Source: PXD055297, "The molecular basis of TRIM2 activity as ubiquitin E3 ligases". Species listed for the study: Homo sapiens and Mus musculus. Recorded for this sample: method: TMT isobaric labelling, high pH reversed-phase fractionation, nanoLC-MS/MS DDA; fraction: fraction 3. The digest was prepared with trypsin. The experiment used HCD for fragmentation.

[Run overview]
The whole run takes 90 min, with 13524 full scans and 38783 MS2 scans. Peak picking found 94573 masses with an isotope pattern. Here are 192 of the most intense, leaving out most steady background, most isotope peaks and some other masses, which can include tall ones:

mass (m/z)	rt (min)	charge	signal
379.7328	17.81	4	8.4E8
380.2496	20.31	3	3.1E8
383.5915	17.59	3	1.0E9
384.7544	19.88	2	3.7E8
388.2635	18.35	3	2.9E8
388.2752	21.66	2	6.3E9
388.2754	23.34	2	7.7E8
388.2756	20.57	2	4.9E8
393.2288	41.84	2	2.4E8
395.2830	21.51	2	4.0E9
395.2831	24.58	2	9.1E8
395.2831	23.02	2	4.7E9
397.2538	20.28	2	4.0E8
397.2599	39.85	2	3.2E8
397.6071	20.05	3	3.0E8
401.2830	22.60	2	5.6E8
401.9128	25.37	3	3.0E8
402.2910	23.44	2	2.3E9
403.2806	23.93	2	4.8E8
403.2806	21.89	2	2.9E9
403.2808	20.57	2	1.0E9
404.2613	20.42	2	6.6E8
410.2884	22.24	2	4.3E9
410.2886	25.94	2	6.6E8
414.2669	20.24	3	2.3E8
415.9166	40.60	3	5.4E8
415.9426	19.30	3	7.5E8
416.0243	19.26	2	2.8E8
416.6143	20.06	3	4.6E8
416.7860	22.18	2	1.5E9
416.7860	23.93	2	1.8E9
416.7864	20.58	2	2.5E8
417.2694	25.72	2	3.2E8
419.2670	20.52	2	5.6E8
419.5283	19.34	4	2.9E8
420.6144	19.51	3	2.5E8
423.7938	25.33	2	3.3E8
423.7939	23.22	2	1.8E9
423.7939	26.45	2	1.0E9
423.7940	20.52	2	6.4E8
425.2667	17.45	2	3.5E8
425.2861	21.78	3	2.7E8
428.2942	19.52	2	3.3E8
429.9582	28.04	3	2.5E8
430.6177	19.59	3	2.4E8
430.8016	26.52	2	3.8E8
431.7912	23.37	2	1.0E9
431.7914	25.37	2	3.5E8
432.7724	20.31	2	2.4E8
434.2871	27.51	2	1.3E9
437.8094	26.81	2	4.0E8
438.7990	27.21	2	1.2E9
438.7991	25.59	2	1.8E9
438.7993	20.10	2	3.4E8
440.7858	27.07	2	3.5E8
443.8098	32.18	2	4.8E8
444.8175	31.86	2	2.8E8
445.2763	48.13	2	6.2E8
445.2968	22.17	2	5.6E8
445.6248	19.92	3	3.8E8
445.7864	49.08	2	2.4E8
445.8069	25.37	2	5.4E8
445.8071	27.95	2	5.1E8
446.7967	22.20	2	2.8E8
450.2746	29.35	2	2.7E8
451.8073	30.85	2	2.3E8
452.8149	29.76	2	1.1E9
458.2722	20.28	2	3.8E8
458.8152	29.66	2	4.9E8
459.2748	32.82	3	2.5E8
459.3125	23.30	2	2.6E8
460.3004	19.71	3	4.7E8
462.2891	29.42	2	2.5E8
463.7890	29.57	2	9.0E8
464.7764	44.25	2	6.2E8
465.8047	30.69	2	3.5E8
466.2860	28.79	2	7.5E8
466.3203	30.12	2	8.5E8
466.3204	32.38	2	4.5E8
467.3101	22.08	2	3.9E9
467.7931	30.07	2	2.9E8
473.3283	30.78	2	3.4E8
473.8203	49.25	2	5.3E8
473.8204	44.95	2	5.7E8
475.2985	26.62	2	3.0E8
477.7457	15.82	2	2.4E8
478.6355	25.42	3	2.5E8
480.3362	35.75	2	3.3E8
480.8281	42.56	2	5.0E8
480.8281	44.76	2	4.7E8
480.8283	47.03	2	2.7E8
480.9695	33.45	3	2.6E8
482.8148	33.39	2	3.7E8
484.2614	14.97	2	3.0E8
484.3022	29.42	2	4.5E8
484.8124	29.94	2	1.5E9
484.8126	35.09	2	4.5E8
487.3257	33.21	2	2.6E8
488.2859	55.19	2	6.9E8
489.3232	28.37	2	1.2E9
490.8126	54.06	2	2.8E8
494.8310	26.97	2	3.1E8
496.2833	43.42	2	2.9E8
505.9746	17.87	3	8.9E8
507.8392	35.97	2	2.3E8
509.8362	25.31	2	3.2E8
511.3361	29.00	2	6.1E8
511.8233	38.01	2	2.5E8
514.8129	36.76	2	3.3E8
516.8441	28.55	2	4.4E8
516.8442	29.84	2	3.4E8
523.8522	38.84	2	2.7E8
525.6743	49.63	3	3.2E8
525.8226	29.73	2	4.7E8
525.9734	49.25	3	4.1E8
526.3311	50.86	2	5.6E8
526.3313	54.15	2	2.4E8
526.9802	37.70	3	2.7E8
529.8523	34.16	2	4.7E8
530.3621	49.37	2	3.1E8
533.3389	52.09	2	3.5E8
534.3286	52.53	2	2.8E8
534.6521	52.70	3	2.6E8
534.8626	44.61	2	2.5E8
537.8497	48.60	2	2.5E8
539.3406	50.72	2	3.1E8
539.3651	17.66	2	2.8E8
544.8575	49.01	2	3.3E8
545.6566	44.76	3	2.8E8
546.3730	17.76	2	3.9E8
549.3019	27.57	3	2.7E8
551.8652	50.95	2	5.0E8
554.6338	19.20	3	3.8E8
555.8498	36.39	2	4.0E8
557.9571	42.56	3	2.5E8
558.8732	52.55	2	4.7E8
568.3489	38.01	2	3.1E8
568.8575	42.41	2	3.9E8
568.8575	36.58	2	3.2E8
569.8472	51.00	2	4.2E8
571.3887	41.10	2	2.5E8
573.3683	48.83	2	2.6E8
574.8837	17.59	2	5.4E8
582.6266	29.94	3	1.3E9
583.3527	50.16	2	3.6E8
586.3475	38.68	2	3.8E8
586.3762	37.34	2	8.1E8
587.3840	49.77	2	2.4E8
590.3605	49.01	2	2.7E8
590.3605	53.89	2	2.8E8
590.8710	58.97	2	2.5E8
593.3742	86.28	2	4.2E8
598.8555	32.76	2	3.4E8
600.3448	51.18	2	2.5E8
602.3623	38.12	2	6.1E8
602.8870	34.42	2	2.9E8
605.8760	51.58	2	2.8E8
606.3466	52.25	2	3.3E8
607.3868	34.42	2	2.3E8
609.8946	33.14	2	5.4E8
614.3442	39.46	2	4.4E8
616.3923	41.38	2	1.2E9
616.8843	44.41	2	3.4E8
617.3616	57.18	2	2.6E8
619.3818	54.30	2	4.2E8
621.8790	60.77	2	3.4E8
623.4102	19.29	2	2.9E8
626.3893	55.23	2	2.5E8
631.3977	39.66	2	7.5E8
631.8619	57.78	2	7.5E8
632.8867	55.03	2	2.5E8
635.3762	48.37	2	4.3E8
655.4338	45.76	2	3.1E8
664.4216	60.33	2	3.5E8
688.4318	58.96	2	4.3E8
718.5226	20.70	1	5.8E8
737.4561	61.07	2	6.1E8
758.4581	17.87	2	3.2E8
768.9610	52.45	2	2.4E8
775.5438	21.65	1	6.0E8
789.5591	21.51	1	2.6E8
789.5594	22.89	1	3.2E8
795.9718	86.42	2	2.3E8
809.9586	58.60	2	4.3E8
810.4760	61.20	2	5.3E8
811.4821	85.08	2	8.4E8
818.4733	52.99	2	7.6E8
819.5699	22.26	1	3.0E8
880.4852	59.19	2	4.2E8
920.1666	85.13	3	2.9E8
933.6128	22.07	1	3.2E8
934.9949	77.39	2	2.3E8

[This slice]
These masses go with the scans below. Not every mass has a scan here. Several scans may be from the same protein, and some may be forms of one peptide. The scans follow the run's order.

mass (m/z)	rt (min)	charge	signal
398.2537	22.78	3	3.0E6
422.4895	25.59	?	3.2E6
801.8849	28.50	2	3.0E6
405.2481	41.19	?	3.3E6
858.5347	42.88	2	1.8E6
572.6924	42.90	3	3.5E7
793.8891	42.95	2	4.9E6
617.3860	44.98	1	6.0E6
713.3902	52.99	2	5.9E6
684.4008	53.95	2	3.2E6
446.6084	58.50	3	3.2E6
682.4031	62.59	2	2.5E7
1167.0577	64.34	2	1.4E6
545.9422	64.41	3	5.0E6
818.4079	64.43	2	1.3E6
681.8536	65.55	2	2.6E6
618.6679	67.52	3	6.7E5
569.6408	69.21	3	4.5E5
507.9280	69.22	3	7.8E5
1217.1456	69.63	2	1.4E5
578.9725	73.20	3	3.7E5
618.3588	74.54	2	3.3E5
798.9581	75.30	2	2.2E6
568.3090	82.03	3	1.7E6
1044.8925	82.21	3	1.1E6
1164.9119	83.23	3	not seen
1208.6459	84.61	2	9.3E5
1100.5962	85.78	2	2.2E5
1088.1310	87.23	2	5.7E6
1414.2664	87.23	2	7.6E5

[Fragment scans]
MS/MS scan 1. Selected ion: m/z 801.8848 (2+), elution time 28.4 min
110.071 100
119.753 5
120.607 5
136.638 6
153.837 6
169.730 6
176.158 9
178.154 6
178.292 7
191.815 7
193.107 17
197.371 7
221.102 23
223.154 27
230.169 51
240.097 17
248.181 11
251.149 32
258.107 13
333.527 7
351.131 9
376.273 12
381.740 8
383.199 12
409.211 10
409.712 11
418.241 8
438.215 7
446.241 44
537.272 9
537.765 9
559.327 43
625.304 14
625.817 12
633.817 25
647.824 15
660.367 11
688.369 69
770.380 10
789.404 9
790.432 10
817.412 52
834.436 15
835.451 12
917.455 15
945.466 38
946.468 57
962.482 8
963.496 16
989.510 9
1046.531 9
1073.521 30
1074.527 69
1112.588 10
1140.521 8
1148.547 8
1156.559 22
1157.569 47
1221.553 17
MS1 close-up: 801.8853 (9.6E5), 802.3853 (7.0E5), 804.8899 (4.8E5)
Annotated peaks:
y3: 383.199
b2: 446.241
b3: 559.327
b4: 688.369
b5: 817.412
b6: 945.466
b7: 1073.521
b8-CH4SO: 1156.559
a2: 418.241
a4: 660.367
H immonium: 110.071
tag ion: 230.169
Suggested sequence: [TMT6plex]-SELEEQQM[Oxidation]HLN (prob. 99%)

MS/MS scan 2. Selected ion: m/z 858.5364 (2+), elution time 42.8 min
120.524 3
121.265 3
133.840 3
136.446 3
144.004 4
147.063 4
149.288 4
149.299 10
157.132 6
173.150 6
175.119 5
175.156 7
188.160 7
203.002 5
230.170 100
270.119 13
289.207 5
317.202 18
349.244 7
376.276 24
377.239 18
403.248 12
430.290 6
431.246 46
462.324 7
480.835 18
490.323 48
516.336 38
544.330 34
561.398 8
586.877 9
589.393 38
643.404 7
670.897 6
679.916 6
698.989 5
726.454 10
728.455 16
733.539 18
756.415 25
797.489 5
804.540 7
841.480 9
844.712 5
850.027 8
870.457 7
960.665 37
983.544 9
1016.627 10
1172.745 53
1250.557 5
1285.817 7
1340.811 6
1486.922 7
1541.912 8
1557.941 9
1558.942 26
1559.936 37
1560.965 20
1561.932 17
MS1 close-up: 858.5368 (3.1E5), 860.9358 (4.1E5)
Annotated peaks:
y1: 376.276
y2: 733.539
y4: 960.665
y4++: 480.835
y6: 1172.745
y6++: 586.877
y7: 1285.817
b1: 317.202
b2: 431.246
b3: 544.330
b5: 756.415
b6: 870.457
b7: 983.544
b8: 1340.811
b8++: 670.897
a1: 289.207
a2: 403.248
a3: 516.336
precursor-NH3++: 850.027
tag ion: 230.170
Suggested sequence: [TMT6plex]-SNLPDNLK[TMT6plex]K[TMT6plex] (prob. 99%)

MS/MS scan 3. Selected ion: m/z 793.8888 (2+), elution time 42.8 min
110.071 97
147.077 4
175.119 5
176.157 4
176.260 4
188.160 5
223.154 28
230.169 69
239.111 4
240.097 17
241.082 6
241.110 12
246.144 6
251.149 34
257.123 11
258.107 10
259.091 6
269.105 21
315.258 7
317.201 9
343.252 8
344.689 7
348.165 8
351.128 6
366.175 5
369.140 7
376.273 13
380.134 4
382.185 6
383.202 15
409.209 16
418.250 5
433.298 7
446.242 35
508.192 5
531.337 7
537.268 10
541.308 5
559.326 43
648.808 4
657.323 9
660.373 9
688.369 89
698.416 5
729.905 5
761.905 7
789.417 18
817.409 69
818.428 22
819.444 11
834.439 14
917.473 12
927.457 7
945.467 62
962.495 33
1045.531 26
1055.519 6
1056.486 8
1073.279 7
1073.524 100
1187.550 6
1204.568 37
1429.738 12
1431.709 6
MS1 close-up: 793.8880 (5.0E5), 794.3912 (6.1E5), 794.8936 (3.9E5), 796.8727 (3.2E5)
Against scan 1, the neutral mass is about 15.99 Da lighter. Recurring here: scan 1's b2, b3, b4, b5, b6, b7 and y3.
Annotated peaks:
y2: 246.144
y3: 383.202
b1: 317.201
b2: 446.242
b3: 559.326
b4: 688.369
b5: 817.409
b6: 945.467
b7: 1073.524
b8: 1204.568
y3-NH3: 366.175
b6-H2O: 927.457
b7-H2O: 1055.519
a2: 418.250
a3: 531.337
a4: 660.373
a5: 789.417
a6: 917.473
a7: 1045.531
int. HL-CO: 223.154
int. EQ-H2O: 240.097
int. EE-H2O: 241.082
int. MH-CO: 241.110
int. HL: 251.149
int. QQ: 257.123
int. EQ: 258.107
int. EE: 259.091
int. MH: 269.105
H immonium: 110.071
tag ion: 230.169
Suggested sequence: [TMT6plex]-SELEEQQMHLN (prob. 99%)

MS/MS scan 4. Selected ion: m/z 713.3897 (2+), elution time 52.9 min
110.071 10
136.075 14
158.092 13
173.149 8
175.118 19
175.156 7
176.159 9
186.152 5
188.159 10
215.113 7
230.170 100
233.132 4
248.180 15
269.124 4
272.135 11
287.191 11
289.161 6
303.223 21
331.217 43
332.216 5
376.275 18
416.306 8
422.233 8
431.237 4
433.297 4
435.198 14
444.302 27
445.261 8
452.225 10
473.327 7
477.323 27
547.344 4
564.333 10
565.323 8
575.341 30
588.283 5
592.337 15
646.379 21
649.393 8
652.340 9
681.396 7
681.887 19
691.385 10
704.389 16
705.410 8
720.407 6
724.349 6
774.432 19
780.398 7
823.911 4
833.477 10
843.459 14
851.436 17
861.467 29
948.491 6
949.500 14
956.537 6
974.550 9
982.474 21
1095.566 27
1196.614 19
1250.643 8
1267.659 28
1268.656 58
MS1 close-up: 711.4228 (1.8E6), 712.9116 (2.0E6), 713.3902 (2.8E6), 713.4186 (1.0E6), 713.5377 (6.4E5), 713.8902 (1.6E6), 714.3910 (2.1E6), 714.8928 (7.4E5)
Annotated peaks:
y1: 175.118
y3: 289.161
y4: 452.225
y6: 652.340
y7: 780.398
y8: 851.436
y9: 982.474
y10: 1095.566
b1: 331.217
b2: 444.302
b3: 575.341
b4: 646.379
b5: 774.432
b6: 861.467
b7: 974.550
y1-NH3: 158.092
y2-NH3: 215.113
y3-NH3: 272.135
y4-NH3: 435.198
b6-H2O: 843.459
b7-H2O: 956.537
a1: 303.223
a2: 416.306
a3: 547.344
a6: 833.477
precursor-H2O++: 704.389
Y immonium: 136.075
tag ion: 230.170
Suggested sequence: [TMT6plex]-TLMAQSIYGGR (prob. 99%)

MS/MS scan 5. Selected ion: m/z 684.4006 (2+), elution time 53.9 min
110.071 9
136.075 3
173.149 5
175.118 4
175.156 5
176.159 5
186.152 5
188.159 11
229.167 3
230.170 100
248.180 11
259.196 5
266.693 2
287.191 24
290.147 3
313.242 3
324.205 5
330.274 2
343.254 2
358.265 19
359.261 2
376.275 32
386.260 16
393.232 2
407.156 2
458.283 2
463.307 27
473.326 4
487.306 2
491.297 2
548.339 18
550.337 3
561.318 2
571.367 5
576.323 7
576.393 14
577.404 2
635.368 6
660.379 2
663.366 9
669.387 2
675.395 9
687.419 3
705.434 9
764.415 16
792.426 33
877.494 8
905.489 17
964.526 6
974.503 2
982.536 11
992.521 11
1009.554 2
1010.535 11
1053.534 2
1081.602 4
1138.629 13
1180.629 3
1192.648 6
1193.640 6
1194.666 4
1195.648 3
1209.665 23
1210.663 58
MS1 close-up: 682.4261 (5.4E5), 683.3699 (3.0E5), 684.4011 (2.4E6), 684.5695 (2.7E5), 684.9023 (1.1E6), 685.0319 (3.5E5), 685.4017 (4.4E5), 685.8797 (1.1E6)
Annotated peaks:
y1: 376.275
y2: 463.307
y3: 576.393
y4: 705.434
y6: 982.536
y7: 1081.602
b1: 287.191
b2: 386.260
b4: 663.366
b6: 905.489
b7: 992.521
y4-H2O: 687.419
y6-H2O: 964.526
b7-H2O: 974.503
a1: 259.196
a2: 358.265
a3: 548.339
a4: 635.368
a6: 877.494
precursor-H2O++: 675.395
int. W[Trp->Kynurenin]SE: 407.156
tag ion: 230.170
Suggested sequence: [TMT6plex]-GVW[Trp->Kynurenin]SELSK[TMT6plex] (prob. 90%)

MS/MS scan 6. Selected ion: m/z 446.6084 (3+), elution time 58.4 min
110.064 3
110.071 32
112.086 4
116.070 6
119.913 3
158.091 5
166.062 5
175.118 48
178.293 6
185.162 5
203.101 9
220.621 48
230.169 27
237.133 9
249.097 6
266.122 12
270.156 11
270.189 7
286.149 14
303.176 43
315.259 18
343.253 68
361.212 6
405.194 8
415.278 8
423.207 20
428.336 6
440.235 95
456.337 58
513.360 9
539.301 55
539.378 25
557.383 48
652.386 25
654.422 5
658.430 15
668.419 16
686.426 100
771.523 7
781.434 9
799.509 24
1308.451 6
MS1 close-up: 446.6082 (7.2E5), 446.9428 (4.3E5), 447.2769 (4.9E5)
Annotated peaks:
y1: 175.118
y2: 303.176
y3: 440.235
y3++: 220.621
y4: 539.301
y4++: 270.156
y5: 652.386
y6: 781.434
b1: 343.253
b2: 456.337
b3: 557.383
b4: 686.426
b5: 799.509
y1-NH3: 158.091
y2-NH3: 286.149
y3-NH3: 423.207
b3-H2O: 539.378
b4-H2O: 668.419
a1: 315.259
a4: 658.430
int. VH: 237.133
int. HQ: 266.122
H immonium: 110.071
R-NH3 immonium: 112.086
tag ion: 230.169
Suggested sequence: [TMT6plex]-LITELVHQR (prob. 99%)

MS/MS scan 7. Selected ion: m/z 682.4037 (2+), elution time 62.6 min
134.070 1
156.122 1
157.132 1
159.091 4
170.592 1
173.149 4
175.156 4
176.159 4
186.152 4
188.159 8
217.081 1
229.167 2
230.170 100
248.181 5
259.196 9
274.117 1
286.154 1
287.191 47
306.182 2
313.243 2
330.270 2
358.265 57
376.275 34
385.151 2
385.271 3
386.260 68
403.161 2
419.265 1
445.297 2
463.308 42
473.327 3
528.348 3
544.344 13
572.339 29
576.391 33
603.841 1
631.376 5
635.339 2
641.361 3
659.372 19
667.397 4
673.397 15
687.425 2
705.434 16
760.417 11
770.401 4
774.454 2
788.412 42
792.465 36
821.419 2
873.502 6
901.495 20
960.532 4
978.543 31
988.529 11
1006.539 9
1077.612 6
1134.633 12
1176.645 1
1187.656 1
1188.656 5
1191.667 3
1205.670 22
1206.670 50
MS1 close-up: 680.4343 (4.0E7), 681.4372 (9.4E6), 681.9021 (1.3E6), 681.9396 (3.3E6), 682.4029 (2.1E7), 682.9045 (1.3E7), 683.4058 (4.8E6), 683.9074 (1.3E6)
Against scan 5, the neutral mass is about 3.99 Da lighter. The peaks in common include scan 5's b1, b2, y1, y2, y3 and y4. Shifted by that mass: scan 5's b4 to 659.372, b6 to 901.495, b7 to 988.529, y6 to 978.543, y7 to 1077.612.
Annotated peaks:
y1: 376.275
y2: 463.308
y3: 576.391
y4: 705.434
y5: 792.465
y6: 978.543
y7: 1077.612
b1: 287.191
b2: 386.260
b3: 572.339
b4: 659.372
b5: 788.412
b6: 901.495
b7: 988.529
y2-H2O: 445.297
y4-H2O: 687.425
y5-H2O: 774.454
y6-H2O: 960.532
b4-H2O: 641.361
b5-H2O: 770.401
a1: 259.196
a2: 358.265
a3: 544.344
a4: 631.376
a5: 760.417
a6: 873.502
precursor-H2O++: 673.397
int. SE: 217.081
int. WS: 274.117
int. VW: 286.154
int. WSE-H2O: 385.151
int. WSE: 403.161
W immonium: 159.091
tag ion: 230.170
Suggested sequence: [TMT6plex]-GVWSELSK[TMT6plex] (prob. 99%)

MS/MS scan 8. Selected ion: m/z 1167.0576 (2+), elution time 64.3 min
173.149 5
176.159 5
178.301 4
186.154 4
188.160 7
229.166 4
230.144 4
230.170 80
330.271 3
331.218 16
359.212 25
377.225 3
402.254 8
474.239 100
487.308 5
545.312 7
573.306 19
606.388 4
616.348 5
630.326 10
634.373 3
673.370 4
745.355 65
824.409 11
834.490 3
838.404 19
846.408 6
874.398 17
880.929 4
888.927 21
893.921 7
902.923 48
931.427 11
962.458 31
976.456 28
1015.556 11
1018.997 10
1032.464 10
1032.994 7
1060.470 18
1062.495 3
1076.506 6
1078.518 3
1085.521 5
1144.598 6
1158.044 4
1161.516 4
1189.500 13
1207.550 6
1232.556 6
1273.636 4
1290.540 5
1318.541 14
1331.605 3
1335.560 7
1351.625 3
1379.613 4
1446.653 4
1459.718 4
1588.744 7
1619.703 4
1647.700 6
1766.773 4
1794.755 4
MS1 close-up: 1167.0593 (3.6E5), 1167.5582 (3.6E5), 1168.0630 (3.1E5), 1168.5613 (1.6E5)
Annotated peaks:
y6: 1015.556
y7: 1144.598
y8: 1273.636
y10: 1459.718
y11: 1588.744
b1: 359.212
b2: 474.239
b3: 573.306
b4: 630.326
b5: 745.355
b6: 874.398
b7: 931.427
b8: 1060.470
b9: 1189.500
b10: 1318.541
b11++: 838.404
b12++: 902.923
b13++: 976.456
b14++: 1032.994
b15++: 1076.506
b12-H2O++: 893.921
a1: 331.218
a3: 545.312
a8: 1032.464
a10: 1290.540
precursor-H2O++: 1158.044
int. EK[TMT6plex]: 487.308
int. EEK[TMT6plex]: 616.348
int. K[TMT6plex]EF: 634.373
tag ion: 230.170
Suggested sequence: [TMT6plex]-EDVGDEGEEEK[TMT6plex]EFISY (prob. 99%)

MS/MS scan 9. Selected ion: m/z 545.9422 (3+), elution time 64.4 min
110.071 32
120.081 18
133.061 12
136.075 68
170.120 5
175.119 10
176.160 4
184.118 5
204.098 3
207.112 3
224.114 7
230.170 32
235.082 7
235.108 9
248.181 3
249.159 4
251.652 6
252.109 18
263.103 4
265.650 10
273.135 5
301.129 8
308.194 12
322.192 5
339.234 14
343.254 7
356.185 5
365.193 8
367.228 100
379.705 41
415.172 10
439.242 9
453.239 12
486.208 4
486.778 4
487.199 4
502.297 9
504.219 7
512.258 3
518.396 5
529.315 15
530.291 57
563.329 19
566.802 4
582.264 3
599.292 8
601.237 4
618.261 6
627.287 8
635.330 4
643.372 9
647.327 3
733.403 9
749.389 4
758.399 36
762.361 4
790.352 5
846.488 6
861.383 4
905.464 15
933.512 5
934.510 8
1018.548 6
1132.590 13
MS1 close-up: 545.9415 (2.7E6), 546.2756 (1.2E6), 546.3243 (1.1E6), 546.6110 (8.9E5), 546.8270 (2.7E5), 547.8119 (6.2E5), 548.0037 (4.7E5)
Annotated peaks:
y1: 133.061
y2: 204.098
y4: 504.219
y5: 618.261
b1: 367.228
b1++: 184.118
b2: 530.291
b2++: 265.650
b3: 643.372
b3++: 322.192
b4: 758.399
b4++: 379.705
b5: 905.464
b5++: 453.239
b6: 1018.548
b7: 1132.590
b7++: 566.802
b8++: 635.330
y4-H2O: 486.208
y5-NH3: 601.237
y7-NH3: 861.383
a1: 339.234
a2: 502.297
int. YA-CO: 207.112
int. NH-CO: 224.114
int. YA: 235.108
int. NH: 252.109
int. DF: 263.103
int. HY-CO: 273.135
int. HY: 301.129
int. INH: 365.193
int. NHY: 415.172
int. FINH: 512.258
H immonium: 110.071
F immonium: 120.081
Y immonium: 136.075
tag ion: 230.170
Suggested sequence: [TMT6plex]-HYLDFINHYAN (prob. 99%)

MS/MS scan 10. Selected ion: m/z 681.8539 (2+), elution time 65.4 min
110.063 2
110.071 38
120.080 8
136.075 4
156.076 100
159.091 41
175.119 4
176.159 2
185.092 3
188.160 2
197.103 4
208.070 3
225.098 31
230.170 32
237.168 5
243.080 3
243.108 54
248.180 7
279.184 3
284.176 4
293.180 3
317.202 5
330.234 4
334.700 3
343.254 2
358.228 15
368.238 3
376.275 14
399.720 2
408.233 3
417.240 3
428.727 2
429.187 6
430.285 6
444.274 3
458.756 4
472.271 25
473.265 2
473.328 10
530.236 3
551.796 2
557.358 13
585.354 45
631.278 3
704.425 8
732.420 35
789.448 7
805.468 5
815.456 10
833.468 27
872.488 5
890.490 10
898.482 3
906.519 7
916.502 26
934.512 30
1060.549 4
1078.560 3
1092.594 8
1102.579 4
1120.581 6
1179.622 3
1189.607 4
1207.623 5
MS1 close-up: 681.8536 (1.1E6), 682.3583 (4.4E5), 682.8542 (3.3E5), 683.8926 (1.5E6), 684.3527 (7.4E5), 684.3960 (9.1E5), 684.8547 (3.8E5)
Annotated peaks:
y1: 156.076
y2: 243.108
y3: 429.187
y4: 530.236
y5: 631.278
b1: 358.228
b2: 472.271
b3: 585.354
b4: 732.420
b5: 833.468
b6: 934.512
b8: 1207.623
y2-H2O: 225.098
b5-H2O: 815.456
b6-H2O: 916.502
b7-H2O: 1102.579
b8-H2O: 1189.607
a1: 330.234
a2: 444.274
a3: 557.358
a4: 704.425
a6: 906.519
H immonium: 110.071
F immonium: 120.080
W immonium: 159.091
tag ion: 230.170
Suggested sequence: [TMT6plex]-QNLFTTWSH (prob. 99%)

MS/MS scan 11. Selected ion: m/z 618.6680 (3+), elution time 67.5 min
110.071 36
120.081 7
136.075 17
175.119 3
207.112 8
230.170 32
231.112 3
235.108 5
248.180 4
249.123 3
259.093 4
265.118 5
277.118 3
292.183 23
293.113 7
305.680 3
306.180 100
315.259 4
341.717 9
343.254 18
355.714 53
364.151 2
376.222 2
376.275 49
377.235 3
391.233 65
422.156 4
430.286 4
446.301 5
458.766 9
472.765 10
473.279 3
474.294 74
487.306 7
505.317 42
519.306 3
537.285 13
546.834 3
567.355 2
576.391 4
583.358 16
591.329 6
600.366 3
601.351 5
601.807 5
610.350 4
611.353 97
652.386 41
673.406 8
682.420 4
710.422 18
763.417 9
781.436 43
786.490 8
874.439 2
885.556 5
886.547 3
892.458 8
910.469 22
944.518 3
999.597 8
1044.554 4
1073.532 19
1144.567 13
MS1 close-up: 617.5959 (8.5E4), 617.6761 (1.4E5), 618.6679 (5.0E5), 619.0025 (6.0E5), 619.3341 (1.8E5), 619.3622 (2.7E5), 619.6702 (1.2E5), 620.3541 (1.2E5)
Annotated peaks:
y1: 376.275
y2: 505.317
y3: 652.386
y5: 910.469
y6: 1073.532
y7: 1144.567
b1: 343.254
b2: 474.294
b3: 611.353
b3++: 306.180
b4: 710.422
b4++: 355.714
b5++: 391.233
b6: 944.518
b6++: 472.765
b7++: 537.285
b8++: 601.807
y2-H2O: 487.306
y4-H2O: 763.417
y5-H2O: 892.458
a1: 315.259
a2: 446.301
a3: 583.358
int. AY-CO: 207.112
int. AY: 235.108
int. EF-CO: 249.123
int. EE: 259.093
int. YE-CO: 265.118
int. EF: 277.118
int. YE: 293.113
int. AYE: 364.151
int. YEE: 422.156
H immonium: 110.071
F immonium: 120.081
Y immonium: 136.075
tag ion: 230.170
Suggested sequence: [TMT6plex]-LMHVAYEEFEK[TMT6plex] (prob. 99%)

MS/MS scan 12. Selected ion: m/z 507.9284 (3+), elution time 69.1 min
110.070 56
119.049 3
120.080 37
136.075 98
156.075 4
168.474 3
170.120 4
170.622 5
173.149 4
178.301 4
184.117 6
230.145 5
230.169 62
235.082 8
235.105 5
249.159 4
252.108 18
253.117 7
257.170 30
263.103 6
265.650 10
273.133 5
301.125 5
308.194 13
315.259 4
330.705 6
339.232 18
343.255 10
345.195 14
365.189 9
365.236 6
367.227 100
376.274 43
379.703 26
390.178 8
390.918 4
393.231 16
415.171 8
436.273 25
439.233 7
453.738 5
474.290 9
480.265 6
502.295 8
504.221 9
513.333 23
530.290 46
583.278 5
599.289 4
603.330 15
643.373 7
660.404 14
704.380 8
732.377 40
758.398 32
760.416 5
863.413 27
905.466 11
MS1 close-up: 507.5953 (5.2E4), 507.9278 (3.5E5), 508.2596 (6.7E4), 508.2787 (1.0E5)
Compared with scan 9, this peptide measures about 114.04 Da lighter. Recurring here: scan 9's b1, b1++, b2, b2++, b3, b4, b4++ and b5. Moved by the same mass: scan 9's y4 to 390.178 (y3 here), y5 to 504.221 (y4 here).
Annotated peaks:
y2: 253.117
y3: 390.178
y4: 504.221
b1: 367.227
b1++: 184.117
b2: 530.290
b2++: 265.650
b3: 643.373
b4: 758.398
b4++: 379.703
b5: 905.466
y2-H2O: 235.105
a1: 339.232
a2: 502.295
int. NH: 252.108
int. DF: 263.103
int. HY-CO: 273.133
int. HY: 301.125
int. INH: 365.189
int. NHY: 415.171
H immonium: 110.070
F immonium: 120.080
Y immonium: 136.075
tag ion: 230.169
Suggested sequence: [TMT6plex]-HYLDFINHYA (prob. 99%)

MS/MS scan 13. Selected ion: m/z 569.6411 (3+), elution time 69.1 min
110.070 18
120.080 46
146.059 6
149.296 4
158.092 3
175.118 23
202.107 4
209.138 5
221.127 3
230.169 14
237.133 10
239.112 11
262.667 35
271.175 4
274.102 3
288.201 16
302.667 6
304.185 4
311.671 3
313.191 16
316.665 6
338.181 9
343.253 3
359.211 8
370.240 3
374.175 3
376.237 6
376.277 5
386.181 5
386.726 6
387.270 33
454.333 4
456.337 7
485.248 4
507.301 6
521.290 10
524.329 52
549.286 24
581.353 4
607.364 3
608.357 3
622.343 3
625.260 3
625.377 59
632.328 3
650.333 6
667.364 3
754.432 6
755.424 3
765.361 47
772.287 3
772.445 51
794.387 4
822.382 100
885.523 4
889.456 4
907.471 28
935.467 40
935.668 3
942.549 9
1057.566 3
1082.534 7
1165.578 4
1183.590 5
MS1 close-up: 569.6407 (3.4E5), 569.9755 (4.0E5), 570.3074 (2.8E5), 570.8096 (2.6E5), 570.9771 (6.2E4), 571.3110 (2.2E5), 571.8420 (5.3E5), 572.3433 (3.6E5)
Annotated peaks:
y1: 175.118
y2: 288.201
y3: 387.270
y4: 524.329
y4++: 262.667
y5: 625.377
y5++: 313.191
y6: 772.445
y6++: 386.726
y7: 885.523
y8: 942.549
b1: 359.211
b2: 549.286
b3: 650.333
b4: 765.361
b5: 822.382
b6: 935.467
b7: 1082.534
b8: 1183.590
y1-NH3: 158.092
y2-NH3: 271.175
y3-NH3: 370.240
y4-NH3: 507.301
y5-H2O: 607.364
y5-H2O++: 304.185
y6-H2O: 754.432
y6-NH3: 755.424
b3-H2O: 632.328
b8-H2O: 1165.578
a2: 521.290
a3: 622.343
a5: 794.387
a6: 907.471
int. HV-CO: 209.138
int. HV: 237.133
int. TH: 239.112
int. TDG: 274.102
int. THV: 338.181
int. FTH: 386.181
int. FTHV: 485.248
H immonium: 110.070
F immonium: 120.080
tag ion: 230.169
Suggested sequence: [TMT6plex]-EW[Trp->Kynurenin]TDGLFTHVLR (prob. 90%)

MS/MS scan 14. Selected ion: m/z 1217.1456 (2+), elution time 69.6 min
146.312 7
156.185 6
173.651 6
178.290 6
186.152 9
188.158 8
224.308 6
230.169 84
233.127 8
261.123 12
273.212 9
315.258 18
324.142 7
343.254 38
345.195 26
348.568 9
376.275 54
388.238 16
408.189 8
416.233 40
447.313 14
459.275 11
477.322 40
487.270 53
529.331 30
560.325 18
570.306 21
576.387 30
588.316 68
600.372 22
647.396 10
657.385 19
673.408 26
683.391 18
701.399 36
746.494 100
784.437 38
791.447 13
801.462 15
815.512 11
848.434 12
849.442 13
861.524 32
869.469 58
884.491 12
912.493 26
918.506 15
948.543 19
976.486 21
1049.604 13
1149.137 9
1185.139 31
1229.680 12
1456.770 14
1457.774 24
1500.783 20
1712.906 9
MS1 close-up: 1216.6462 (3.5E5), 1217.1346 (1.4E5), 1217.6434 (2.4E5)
Annotated peaks:
y1: 376.275
y2: 477.322
y3: 576.387
y5: 746.494
y6: 861.524
y7: 948.543
y8: 1049.604
y11: 1456.770
b1: 345.195
b2: 416.233
b3: 487.270
b4: 588.316
b5: 701.399
b6: 848.434
b7: 976.486
b4-H2O: 570.306
b5-H2O: 683.391
b6-CH4SO: 784.437
b7-CH4SO: 912.493
a2: 388.238
a3: 459.275
a4: 560.325
a5: 673.408
int. IM[Oxidation]: 261.123
int. PYF: 408.189
tag ion: 230.169
b6 13C: 849.442
y11 13C: 1457.774
Suggested sequence: [TMT6plex]-DAATIM[Oxidation]QPYFTSN[Deamidated]GLVTK[TMT6plex] as its M+1 isotope (prob. 90%)

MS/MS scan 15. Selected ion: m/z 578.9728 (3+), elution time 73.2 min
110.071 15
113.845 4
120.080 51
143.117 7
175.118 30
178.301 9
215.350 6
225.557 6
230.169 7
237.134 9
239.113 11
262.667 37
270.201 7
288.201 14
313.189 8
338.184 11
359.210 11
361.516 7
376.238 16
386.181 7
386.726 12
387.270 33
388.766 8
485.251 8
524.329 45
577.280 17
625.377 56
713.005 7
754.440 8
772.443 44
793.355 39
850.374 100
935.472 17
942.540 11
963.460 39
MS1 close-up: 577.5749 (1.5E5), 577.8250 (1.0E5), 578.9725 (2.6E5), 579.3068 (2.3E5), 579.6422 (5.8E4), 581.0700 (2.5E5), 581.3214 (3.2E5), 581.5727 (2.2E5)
Compared with scan 13, this peptide measures about 28.00 Da heavier. Recurring here: scan 13's y3, y4, y4++, y5, y5++, y6, y6++ and y8. Moved by the same mass: that scan's b2 to 577.280, b4 to 793.355, b5 to 850.374, b6 to 963.460.
Annotated peaks:
y1: 175.118
y2: 288.201
y3: 387.270
y4: 524.329
y4++: 262.667
y5: 625.377
y5++: 313.189
y6: 772.443
y6++: 386.726
y8: 942.540
b1: 359.210
b2: 577.280
b4: 793.355
b5: 850.374
b6: 963.460
y6-H2O: 754.440
int. HV: 237.134
int. TH: 239.113
int. FTH: 386.181
int. FTHV: 485.251
H immonium: 110.071
F immonium: 120.080
tag ion: 230.169
Suggested sequence: [TMT6plex]-EW[Dioxidation]TDGLFTHVLR (prob. 90%)

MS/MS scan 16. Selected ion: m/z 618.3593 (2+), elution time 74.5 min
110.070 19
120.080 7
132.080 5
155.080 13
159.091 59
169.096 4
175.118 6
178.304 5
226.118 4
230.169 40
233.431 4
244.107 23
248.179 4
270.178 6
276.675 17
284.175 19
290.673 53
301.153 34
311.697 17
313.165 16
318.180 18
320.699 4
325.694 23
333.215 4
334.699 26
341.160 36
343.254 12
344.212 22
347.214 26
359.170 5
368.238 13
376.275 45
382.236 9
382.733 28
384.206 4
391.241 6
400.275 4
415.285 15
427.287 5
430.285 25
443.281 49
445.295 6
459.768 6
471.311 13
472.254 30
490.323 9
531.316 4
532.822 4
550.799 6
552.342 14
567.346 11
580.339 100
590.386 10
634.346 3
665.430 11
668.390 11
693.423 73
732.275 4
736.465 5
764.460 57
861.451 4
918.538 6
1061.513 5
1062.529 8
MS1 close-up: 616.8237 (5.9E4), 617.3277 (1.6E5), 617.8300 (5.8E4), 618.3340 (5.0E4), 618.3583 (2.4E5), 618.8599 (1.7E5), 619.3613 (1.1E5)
Annotated peaks:
y2: 318.180
y4: 472.254
b1: 344.212
b2: 443.281
b3: 580.339
b4: 693.423
b4++: 347.214
b5: 764.460
b5++: 382.733
b7: 918.538
b7++: 459.768
a2: 415.285
a3: 552.342
a4: 665.430
a5: 736.465
int. PG: 155.080
int. AP: 169.096
int. APG: 226.118
int. GW: 244.107
int. PGW: 341.160
H immonium: 110.070
W immonium: 159.091
tag ion: 230.169
Suggested sequence: [TMT6plex]-NVHLAPGWL (prob. 98%)

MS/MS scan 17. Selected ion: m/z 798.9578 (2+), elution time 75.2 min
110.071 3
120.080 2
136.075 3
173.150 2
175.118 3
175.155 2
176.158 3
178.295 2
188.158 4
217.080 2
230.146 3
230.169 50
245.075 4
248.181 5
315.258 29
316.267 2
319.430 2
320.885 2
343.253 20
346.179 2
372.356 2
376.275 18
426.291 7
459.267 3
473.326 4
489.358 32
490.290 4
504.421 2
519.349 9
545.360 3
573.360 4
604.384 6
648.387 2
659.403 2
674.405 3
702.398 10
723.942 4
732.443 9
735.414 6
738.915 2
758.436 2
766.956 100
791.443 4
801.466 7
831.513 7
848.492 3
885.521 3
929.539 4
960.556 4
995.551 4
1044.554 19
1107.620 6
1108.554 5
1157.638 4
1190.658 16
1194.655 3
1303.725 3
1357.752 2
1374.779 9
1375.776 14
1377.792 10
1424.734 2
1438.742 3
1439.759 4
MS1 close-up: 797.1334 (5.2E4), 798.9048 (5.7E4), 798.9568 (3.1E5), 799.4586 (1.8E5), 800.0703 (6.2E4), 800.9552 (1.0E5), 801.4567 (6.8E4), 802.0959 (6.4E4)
Annotated peaks:
y1: 376.275
y2: 489.358
y3: 604.384
y4: 732.443
y5: 831.513
y6: 960.556
y7: 1107.620
b1: 343.253
b2: 490.290
b7: 1108.554
y8-CH4SO: 1190.658
b2-CH4SO: 426.291
b3-CH4SO: 573.360
b4-CH4SO: 702.398
b5-CH4SO: 801.466
b7-CH4SO: 1044.554
b8-CH4SO: 1157.638
a1: 315.258
precursor-CH4SO++: 766.956
F immonium: 120.080
tag ion: 230.169
Suggested sequence: [TMT6plex]-IM[Oxidation]FEVQDLK[TMT6plex] (prob. 99%)

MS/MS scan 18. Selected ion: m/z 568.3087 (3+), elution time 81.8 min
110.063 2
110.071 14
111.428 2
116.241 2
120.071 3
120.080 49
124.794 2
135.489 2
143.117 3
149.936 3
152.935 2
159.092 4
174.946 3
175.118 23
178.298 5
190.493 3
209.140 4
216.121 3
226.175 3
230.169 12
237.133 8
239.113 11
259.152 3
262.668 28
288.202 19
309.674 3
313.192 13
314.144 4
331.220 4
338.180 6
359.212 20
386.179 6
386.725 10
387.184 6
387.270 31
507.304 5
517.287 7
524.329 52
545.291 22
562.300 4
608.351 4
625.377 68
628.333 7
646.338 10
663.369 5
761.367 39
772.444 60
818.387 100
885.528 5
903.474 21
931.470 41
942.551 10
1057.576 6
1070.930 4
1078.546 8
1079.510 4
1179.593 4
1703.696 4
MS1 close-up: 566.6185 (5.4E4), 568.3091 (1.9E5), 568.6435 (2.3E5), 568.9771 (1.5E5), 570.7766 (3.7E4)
Against scan 13, this peptide measures about 4.00 Da lighter. The peaks in common include that scan's y4, y4++, y5, y5++, y6, y6++, y7 and y8. Shifted by that mass: scan 13's b2 to 545.291, b3 to 646.338, b4 to 761.367, b5 to 818.387, b6 to 931.470.
Annotated peaks:
y1: 175.118
y2: 288.202
y3: 387.270
y4: 524.329
y4++: 262.668
y5: 625.377
y5++: 313.192
y6: 772.444
y6++: 386.725
y7: 885.528
y8: 942.551
y9: 1057.576
b1: 359.212
b2: 545.291
b3: 646.338
b4: 761.367
b5: 818.387
b6: 931.470
b7: 1078.546
b8: 1179.593
y4-NH3: 507.304
y5-NH3: 608.351
b3-H2O: 628.333
a1: 331.220
a6: 903.474
precursor-H2O+++: 562.300
int. HV-CO: 209.140
int. HV: 237.133
int. TH: 239.113
int. THV: 338.180
int. FTH: 386.179
int. TDGL: 387.184
H immonium: 110.071
F immonium: 120.080
W immonium: 159.092
tag ion: 230.169
Suggested sequence: [TMT6plex]-EWTDGLFTHVLR (prob. 99%)

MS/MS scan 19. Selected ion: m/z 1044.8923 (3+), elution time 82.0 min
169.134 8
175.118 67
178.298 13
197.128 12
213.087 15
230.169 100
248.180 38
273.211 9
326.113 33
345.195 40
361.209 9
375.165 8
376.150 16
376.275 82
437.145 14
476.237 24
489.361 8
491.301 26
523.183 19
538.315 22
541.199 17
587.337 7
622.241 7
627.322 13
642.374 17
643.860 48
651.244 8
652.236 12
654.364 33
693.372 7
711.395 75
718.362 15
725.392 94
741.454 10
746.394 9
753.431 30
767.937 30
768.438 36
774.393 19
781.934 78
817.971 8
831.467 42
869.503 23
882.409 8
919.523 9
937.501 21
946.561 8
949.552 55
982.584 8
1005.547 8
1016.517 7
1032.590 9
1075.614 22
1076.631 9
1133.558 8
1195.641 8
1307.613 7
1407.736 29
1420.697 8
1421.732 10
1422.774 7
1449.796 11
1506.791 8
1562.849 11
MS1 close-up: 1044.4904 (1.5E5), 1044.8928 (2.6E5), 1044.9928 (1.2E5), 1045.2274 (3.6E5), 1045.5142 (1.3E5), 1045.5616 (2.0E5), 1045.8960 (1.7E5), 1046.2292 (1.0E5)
Annotated peaks:
y1: 376.275
y2: 491.301
y3: 654.364
y4: 753.431
y6: 949.552
b1: 361.209
b2: 476.237
b4: 718.362
b5: 1075.614
b5++: 538.315
b7++: 643.860
b8++: 725.392
b9: 1562.849
b9++: 781.934
b10++: 831.467
b12++: 937.501
y7-CH4SO: 1032.590
y10-CH4SO: 1407.736
y11-CH4SO: 1506.791
int. VP-CO: 169.134
int. VP: 197.128
int. PD: 213.087
int. PNY: 375.165
int. PDY: 376.150
int. PDYM[Oxidation]: 523.183
tag ion: 230.169
Suggested sequence: [TMT6plex]-MDLEK[TMT6plex]PNYIVPDYM[Oxidation]PVVYDK[TMT6plex] (prob. 99%)

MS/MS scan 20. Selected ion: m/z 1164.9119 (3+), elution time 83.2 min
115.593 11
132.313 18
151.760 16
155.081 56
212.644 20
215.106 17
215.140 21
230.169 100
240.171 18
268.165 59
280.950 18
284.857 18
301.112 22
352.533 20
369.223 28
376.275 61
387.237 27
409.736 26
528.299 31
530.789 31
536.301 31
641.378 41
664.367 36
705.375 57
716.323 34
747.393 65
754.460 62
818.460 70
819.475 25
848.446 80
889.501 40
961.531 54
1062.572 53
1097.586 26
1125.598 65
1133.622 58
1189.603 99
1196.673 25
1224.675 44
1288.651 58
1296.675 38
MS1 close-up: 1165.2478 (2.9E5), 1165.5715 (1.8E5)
Annotated peaks:
y1: 376.275
y2: 536.301
y3: 664.367
b4: 705.375
b5: 818.460
b6: 889.501
b9: 1189.603
b10: 1288.651
y4-H2O: 747.393
y5-CH4SO: 848.446
y6-CH4SO: 961.531
y7-CH4SO: 1062.572
y9-CH4SO: 1296.675
b3-CH4SO: 528.299
b4-CH4SO: 641.378
b5-CH4SO: 754.460
b9-CH4SO: 1125.598
b10-CH4SO: 1224.675
int. PGL: 268.165
int. NGE: 301.112
tag ion: 230.169
Suggested sequence: [TMT6plex]-M[Oxidation]NTLLANGEVPGLFEGDEYATLM[Oxidation]TQC[Carbamidomethyl]K[TMT6plex] (prob. 90%)

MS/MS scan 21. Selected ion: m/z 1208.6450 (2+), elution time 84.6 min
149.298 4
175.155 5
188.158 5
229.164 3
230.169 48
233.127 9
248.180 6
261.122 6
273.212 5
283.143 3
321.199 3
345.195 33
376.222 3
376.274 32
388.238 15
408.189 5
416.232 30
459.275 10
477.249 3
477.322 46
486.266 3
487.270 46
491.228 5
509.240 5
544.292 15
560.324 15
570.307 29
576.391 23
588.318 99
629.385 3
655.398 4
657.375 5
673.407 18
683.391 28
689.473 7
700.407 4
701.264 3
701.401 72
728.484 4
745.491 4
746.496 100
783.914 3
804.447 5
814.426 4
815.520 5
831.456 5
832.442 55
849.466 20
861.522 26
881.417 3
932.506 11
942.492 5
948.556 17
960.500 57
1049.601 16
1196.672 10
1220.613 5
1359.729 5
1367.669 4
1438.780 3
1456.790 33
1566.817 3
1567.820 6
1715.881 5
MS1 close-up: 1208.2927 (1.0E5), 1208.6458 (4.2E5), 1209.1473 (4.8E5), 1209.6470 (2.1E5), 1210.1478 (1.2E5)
Annotated peaks:
y1: 376.274
y2: 477.322
y3: 576.391
y4: 689.473
y5: 746.496
y6: 861.522
y7: 948.556
y8: 1049.601
y9: 1196.672
y10: 1359.729
y11: 1456.790
y13: 1715.881
b1: 345.195
b2: 416.232
b3: 487.270
b4: 588.318
b5: 701.401
b6: 832.442
b7: 960.500
b9: 1220.613
y5-H2O: 728.484
y11-H2O: 1438.780
y12-NH3: 1567.820
y12-H2O++: 783.914
b4-H2O: 570.307
b5-H2O: 683.391
b6-H2O: 814.426
b7-H2O: 942.492
a2: 388.238
a3: 459.275
a4: 560.324
a5: 673.407
a6: 804.447
a7: 932.506
int. PY-CO: 233.127
int. PY: 261.122
int. PYF: 408.189
int. PYFT: 509.240
tag ion: 230.169
Suggested sequence: [TMT6plex]-DAATIMQPYFTSN[Deamidated]GLVTK[TMT6plex] (prob. 99%)

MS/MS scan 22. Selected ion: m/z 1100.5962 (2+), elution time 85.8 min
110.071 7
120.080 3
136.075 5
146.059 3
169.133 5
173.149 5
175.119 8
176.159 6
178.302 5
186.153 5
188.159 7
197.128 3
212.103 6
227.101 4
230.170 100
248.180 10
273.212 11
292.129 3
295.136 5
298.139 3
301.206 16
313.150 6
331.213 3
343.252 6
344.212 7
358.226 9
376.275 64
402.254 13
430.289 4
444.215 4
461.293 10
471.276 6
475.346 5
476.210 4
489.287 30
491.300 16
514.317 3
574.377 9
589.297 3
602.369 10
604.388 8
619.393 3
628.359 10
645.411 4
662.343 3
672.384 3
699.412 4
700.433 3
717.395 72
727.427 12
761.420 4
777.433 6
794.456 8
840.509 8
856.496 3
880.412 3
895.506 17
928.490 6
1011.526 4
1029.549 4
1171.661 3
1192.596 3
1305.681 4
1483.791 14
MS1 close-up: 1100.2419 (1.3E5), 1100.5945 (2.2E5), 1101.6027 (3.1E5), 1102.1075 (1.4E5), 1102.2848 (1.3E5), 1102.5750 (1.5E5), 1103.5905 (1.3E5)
Annotated peaks:
y1: 376.275
y2: 491.300
y3: 604.388
y4: 794.456
y5: 895.506
y7: 1171.661
y10: 1483.791
b1: 301.206
b2: 402.254
b3: 489.287
b4: 602.369
b5: 717.395
b7: 928.490
b8: 1029.549
b9: 1192.596
b10: 1305.681
y4-NH3: 777.433
b3-H2O: 471.276
b8-H2O: 1011.526
a1: 273.212
a3: 461.293
a4: 574.377
int. PN: 212.103
int. TW[Trp->Kynurenin]: 292.129
int. PNT: 313.150
int. PNTY: 476.210
int. PNTYI: 589.297
Y immonium: 136.075
tag ion: 230.170
Suggested sequence: [TMT6plex]-ATSIDPNTYITW[Trp->Kynurenin]IDK[TMT6plex] (prob. 90%)

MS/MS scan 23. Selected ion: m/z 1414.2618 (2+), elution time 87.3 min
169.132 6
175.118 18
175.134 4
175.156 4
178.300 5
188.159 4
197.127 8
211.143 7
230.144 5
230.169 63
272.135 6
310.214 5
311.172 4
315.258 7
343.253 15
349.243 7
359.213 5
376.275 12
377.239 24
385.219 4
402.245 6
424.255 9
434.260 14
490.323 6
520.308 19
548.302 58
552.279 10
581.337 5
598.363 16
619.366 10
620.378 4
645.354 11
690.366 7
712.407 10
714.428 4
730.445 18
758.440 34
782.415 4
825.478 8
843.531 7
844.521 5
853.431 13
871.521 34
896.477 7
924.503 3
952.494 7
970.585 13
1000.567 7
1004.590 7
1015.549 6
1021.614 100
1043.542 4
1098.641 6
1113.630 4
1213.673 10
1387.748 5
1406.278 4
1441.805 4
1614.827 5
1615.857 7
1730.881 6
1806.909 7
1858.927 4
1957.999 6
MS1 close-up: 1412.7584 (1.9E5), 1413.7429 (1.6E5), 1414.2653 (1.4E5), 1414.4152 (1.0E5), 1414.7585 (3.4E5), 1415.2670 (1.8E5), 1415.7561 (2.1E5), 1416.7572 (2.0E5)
Annotated peaks:
y1: 175.118
y3: 402.245
y5: 598.363
y6: 712.407
y9: 1021.614
y14: 1614.827
b1: 377.239
b2: 434.260
b3: 548.302
b4: 645.354
b5: 758.440
b6: 871.521
b7: 970.585
b8: 1098.641
b9: 1213.673
b11: 1441.805
b14: 1806.909
y2-NH3: 272.135
y3-NH3: 385.219
y5-NH3: 581.337
y9-NH3: 1004.590
a1: 349.243
a3: 520.308
a5: 730.445
a6: 843.531
int. PV-CO: 169.132
int. PV: 197.127
int. PL: 211.143
int. PVL: 310.214
int. NPV: 311.172
int. PVLN: 424.255
int. PVLNPV: 620.378
tag ion: 230.169
Suggested sequence: [TMT6plex]-FGNPLLVQDVESYDPVLNPVLNR (prob. 99%)

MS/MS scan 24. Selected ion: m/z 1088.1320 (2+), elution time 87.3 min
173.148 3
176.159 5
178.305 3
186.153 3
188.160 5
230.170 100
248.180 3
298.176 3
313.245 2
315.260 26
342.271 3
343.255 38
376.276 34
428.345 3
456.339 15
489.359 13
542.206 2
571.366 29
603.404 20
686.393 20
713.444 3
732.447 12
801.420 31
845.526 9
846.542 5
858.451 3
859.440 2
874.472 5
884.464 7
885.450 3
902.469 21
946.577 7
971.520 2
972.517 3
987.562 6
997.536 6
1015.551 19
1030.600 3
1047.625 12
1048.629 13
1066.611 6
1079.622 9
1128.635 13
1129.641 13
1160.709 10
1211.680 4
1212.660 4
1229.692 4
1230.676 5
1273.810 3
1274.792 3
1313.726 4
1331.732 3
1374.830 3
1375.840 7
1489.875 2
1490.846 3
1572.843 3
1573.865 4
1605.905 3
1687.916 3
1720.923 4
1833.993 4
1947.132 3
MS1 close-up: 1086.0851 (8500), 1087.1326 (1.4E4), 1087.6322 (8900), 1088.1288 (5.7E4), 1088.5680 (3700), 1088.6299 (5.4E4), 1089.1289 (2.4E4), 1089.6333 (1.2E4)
Annotated peaks:
y1: 376.276
y2: 489.359
y3: 603.404
y4: 732.447
y5: 845.526
y6: 946.577
y7: 1047.625
y8: 1160.709
y10: 1374.830
y11: 1489.875
b1: 343.255
b2: 456.339
b3: 571.366
b4: 686.393
b5: 801.420
b6: 902.469
b7: 1015.551
b8: 1128.635
b9: 1229.692
y7-NH3: 1030.600
b6-H2O: 884.464
b7-H2O: 997.536
b9-H2O: 1211.680
a1: 315.260
a2: 428.345
a6: 874.472
a7: 987.562
precursor-NH3++: 1079.622
tag ion: 230.170
y7 13C: 1048.629
b8 13C: 1129.641
Suggested sequence: [TMT6plex]-ILDDDTIITTLENLK[TMT6plex] (prob. 99%)

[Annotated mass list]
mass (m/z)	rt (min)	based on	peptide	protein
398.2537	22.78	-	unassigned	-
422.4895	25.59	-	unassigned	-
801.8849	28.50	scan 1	[TMT6plex]-SELEEQQM[Oxidation]HLN	Dync1h1
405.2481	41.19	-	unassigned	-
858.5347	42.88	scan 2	[TMT6plex]-SNLPDNLK[TMT6plex]K[TMT6plex]	Dync1h1
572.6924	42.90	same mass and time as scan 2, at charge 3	[TMT6plex]-SNLPDNLK[TMT6plex]K[TMT6plex]	Dync1h1
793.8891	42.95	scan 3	[TMT6plex]-SELEEQQMHLN	Dync1h1
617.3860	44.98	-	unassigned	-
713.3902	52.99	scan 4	[TMT6plex]-TLMAQSIYGGR	Dync1h1
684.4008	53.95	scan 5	[TMT6plex]-GVW[Trp->Kynurenin]SELSK[TMT6plex]	Dync1h1
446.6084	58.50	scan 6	[TMT6plex]-LITELVHQR	Dync1h1
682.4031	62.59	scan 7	[TMT6plex]-GVWSELSK[TMT6plex]	Dync1h1
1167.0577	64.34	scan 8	[TMT6plex]-EDVGDEGEEEK[TMT6plex]EFISY	Dync1h1
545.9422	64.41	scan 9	[TMT6plex]-HYLDFINHYAN	Dync1h1
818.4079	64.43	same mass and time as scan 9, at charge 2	[TMT6plex]-HYLDFINHYAN	Dync1h1
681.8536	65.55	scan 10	[TMT6plex]-QNLFTTWSH	Dync1h1
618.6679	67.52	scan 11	[TMT6plex]-LMHVAYEEFEK[TMT6plex]	Dync1h1
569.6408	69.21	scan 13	[TMT6plex]-EW[Trp->Kynurenin]TDGLFTHVLR	Dync1h1
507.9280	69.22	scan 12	[TMT6plex]-HYLDFINHYA	Dync1h1
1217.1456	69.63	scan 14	[TMT6plex]-DAATIM[Oxidation]QPYFTSN[Deamidated]GLVTK[TMT6plex] as its M+1 isotope	Dync1h1
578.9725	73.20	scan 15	[TMT6plex]-EW[Dioxidation]TDGLFTHVLR	Dync1h1
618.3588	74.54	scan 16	[TMT6plex]-NVHLAPGWL	Dync1h1
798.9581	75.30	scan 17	[TMT6plex]-IM[Oxidation]FEVQDLK[TMT6plex]	Dync1h1
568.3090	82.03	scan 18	[TMT6plex]-EWTDGLFTHVLR	Dync1h1
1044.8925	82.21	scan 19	[TMT6plex]-MDLEK[TMT6plex]PNYIVPDYM[Oxidation]PVVYDK[TMT6plex]	Dync1h1
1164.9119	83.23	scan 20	[TMT6plex]-M[Oxidation]NTLLANGEVPGLFEGDEYATLM[Oxidation]TQC[Carbamidomethyl]K[TMT6plex]	Dync1h1
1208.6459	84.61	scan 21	[TMT6plex]-DAATIMQPYFTSN[Deamidated]GLVTK[TMT6plex]	Dync1h1
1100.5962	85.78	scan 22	[TMT6plex]-ATSIDPNTYITW[Trp->Kynurenin]IDK[TMT6plex]	Dync1h1
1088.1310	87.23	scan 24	[TMT6plex]-ILDDDTIITTLENLK[TMT6plex]	Dync1h1
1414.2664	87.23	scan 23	[TMT6plex]-FGNPLLVQDVESYDPVLNPVLNR	Dync1h1

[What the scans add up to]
- Scans 1, 2, 3, 4, 5, 6, 7, 8, 9, 10, 11, 12, 13, 14, 15, 16, 17, 18, 19, 20, 21, 22, 23 and 24: 19 peptides of Cytoplasmic dynein 1 heavy chain 1 (Dync1h1, Q9JHU4). These scans cover residues 84-99, 399-409, 1329-1336, 1728-1742, 1809-1817, 2024-2032, 2272-2283, 2339-2347, 2416-2433, 3006-3032, 3111-3130, 3173-3183, 3190-3200, 3524-3532, 3627-3649, 3758-3772, 4096-4104 and 4243-4253 of its 4644 residues.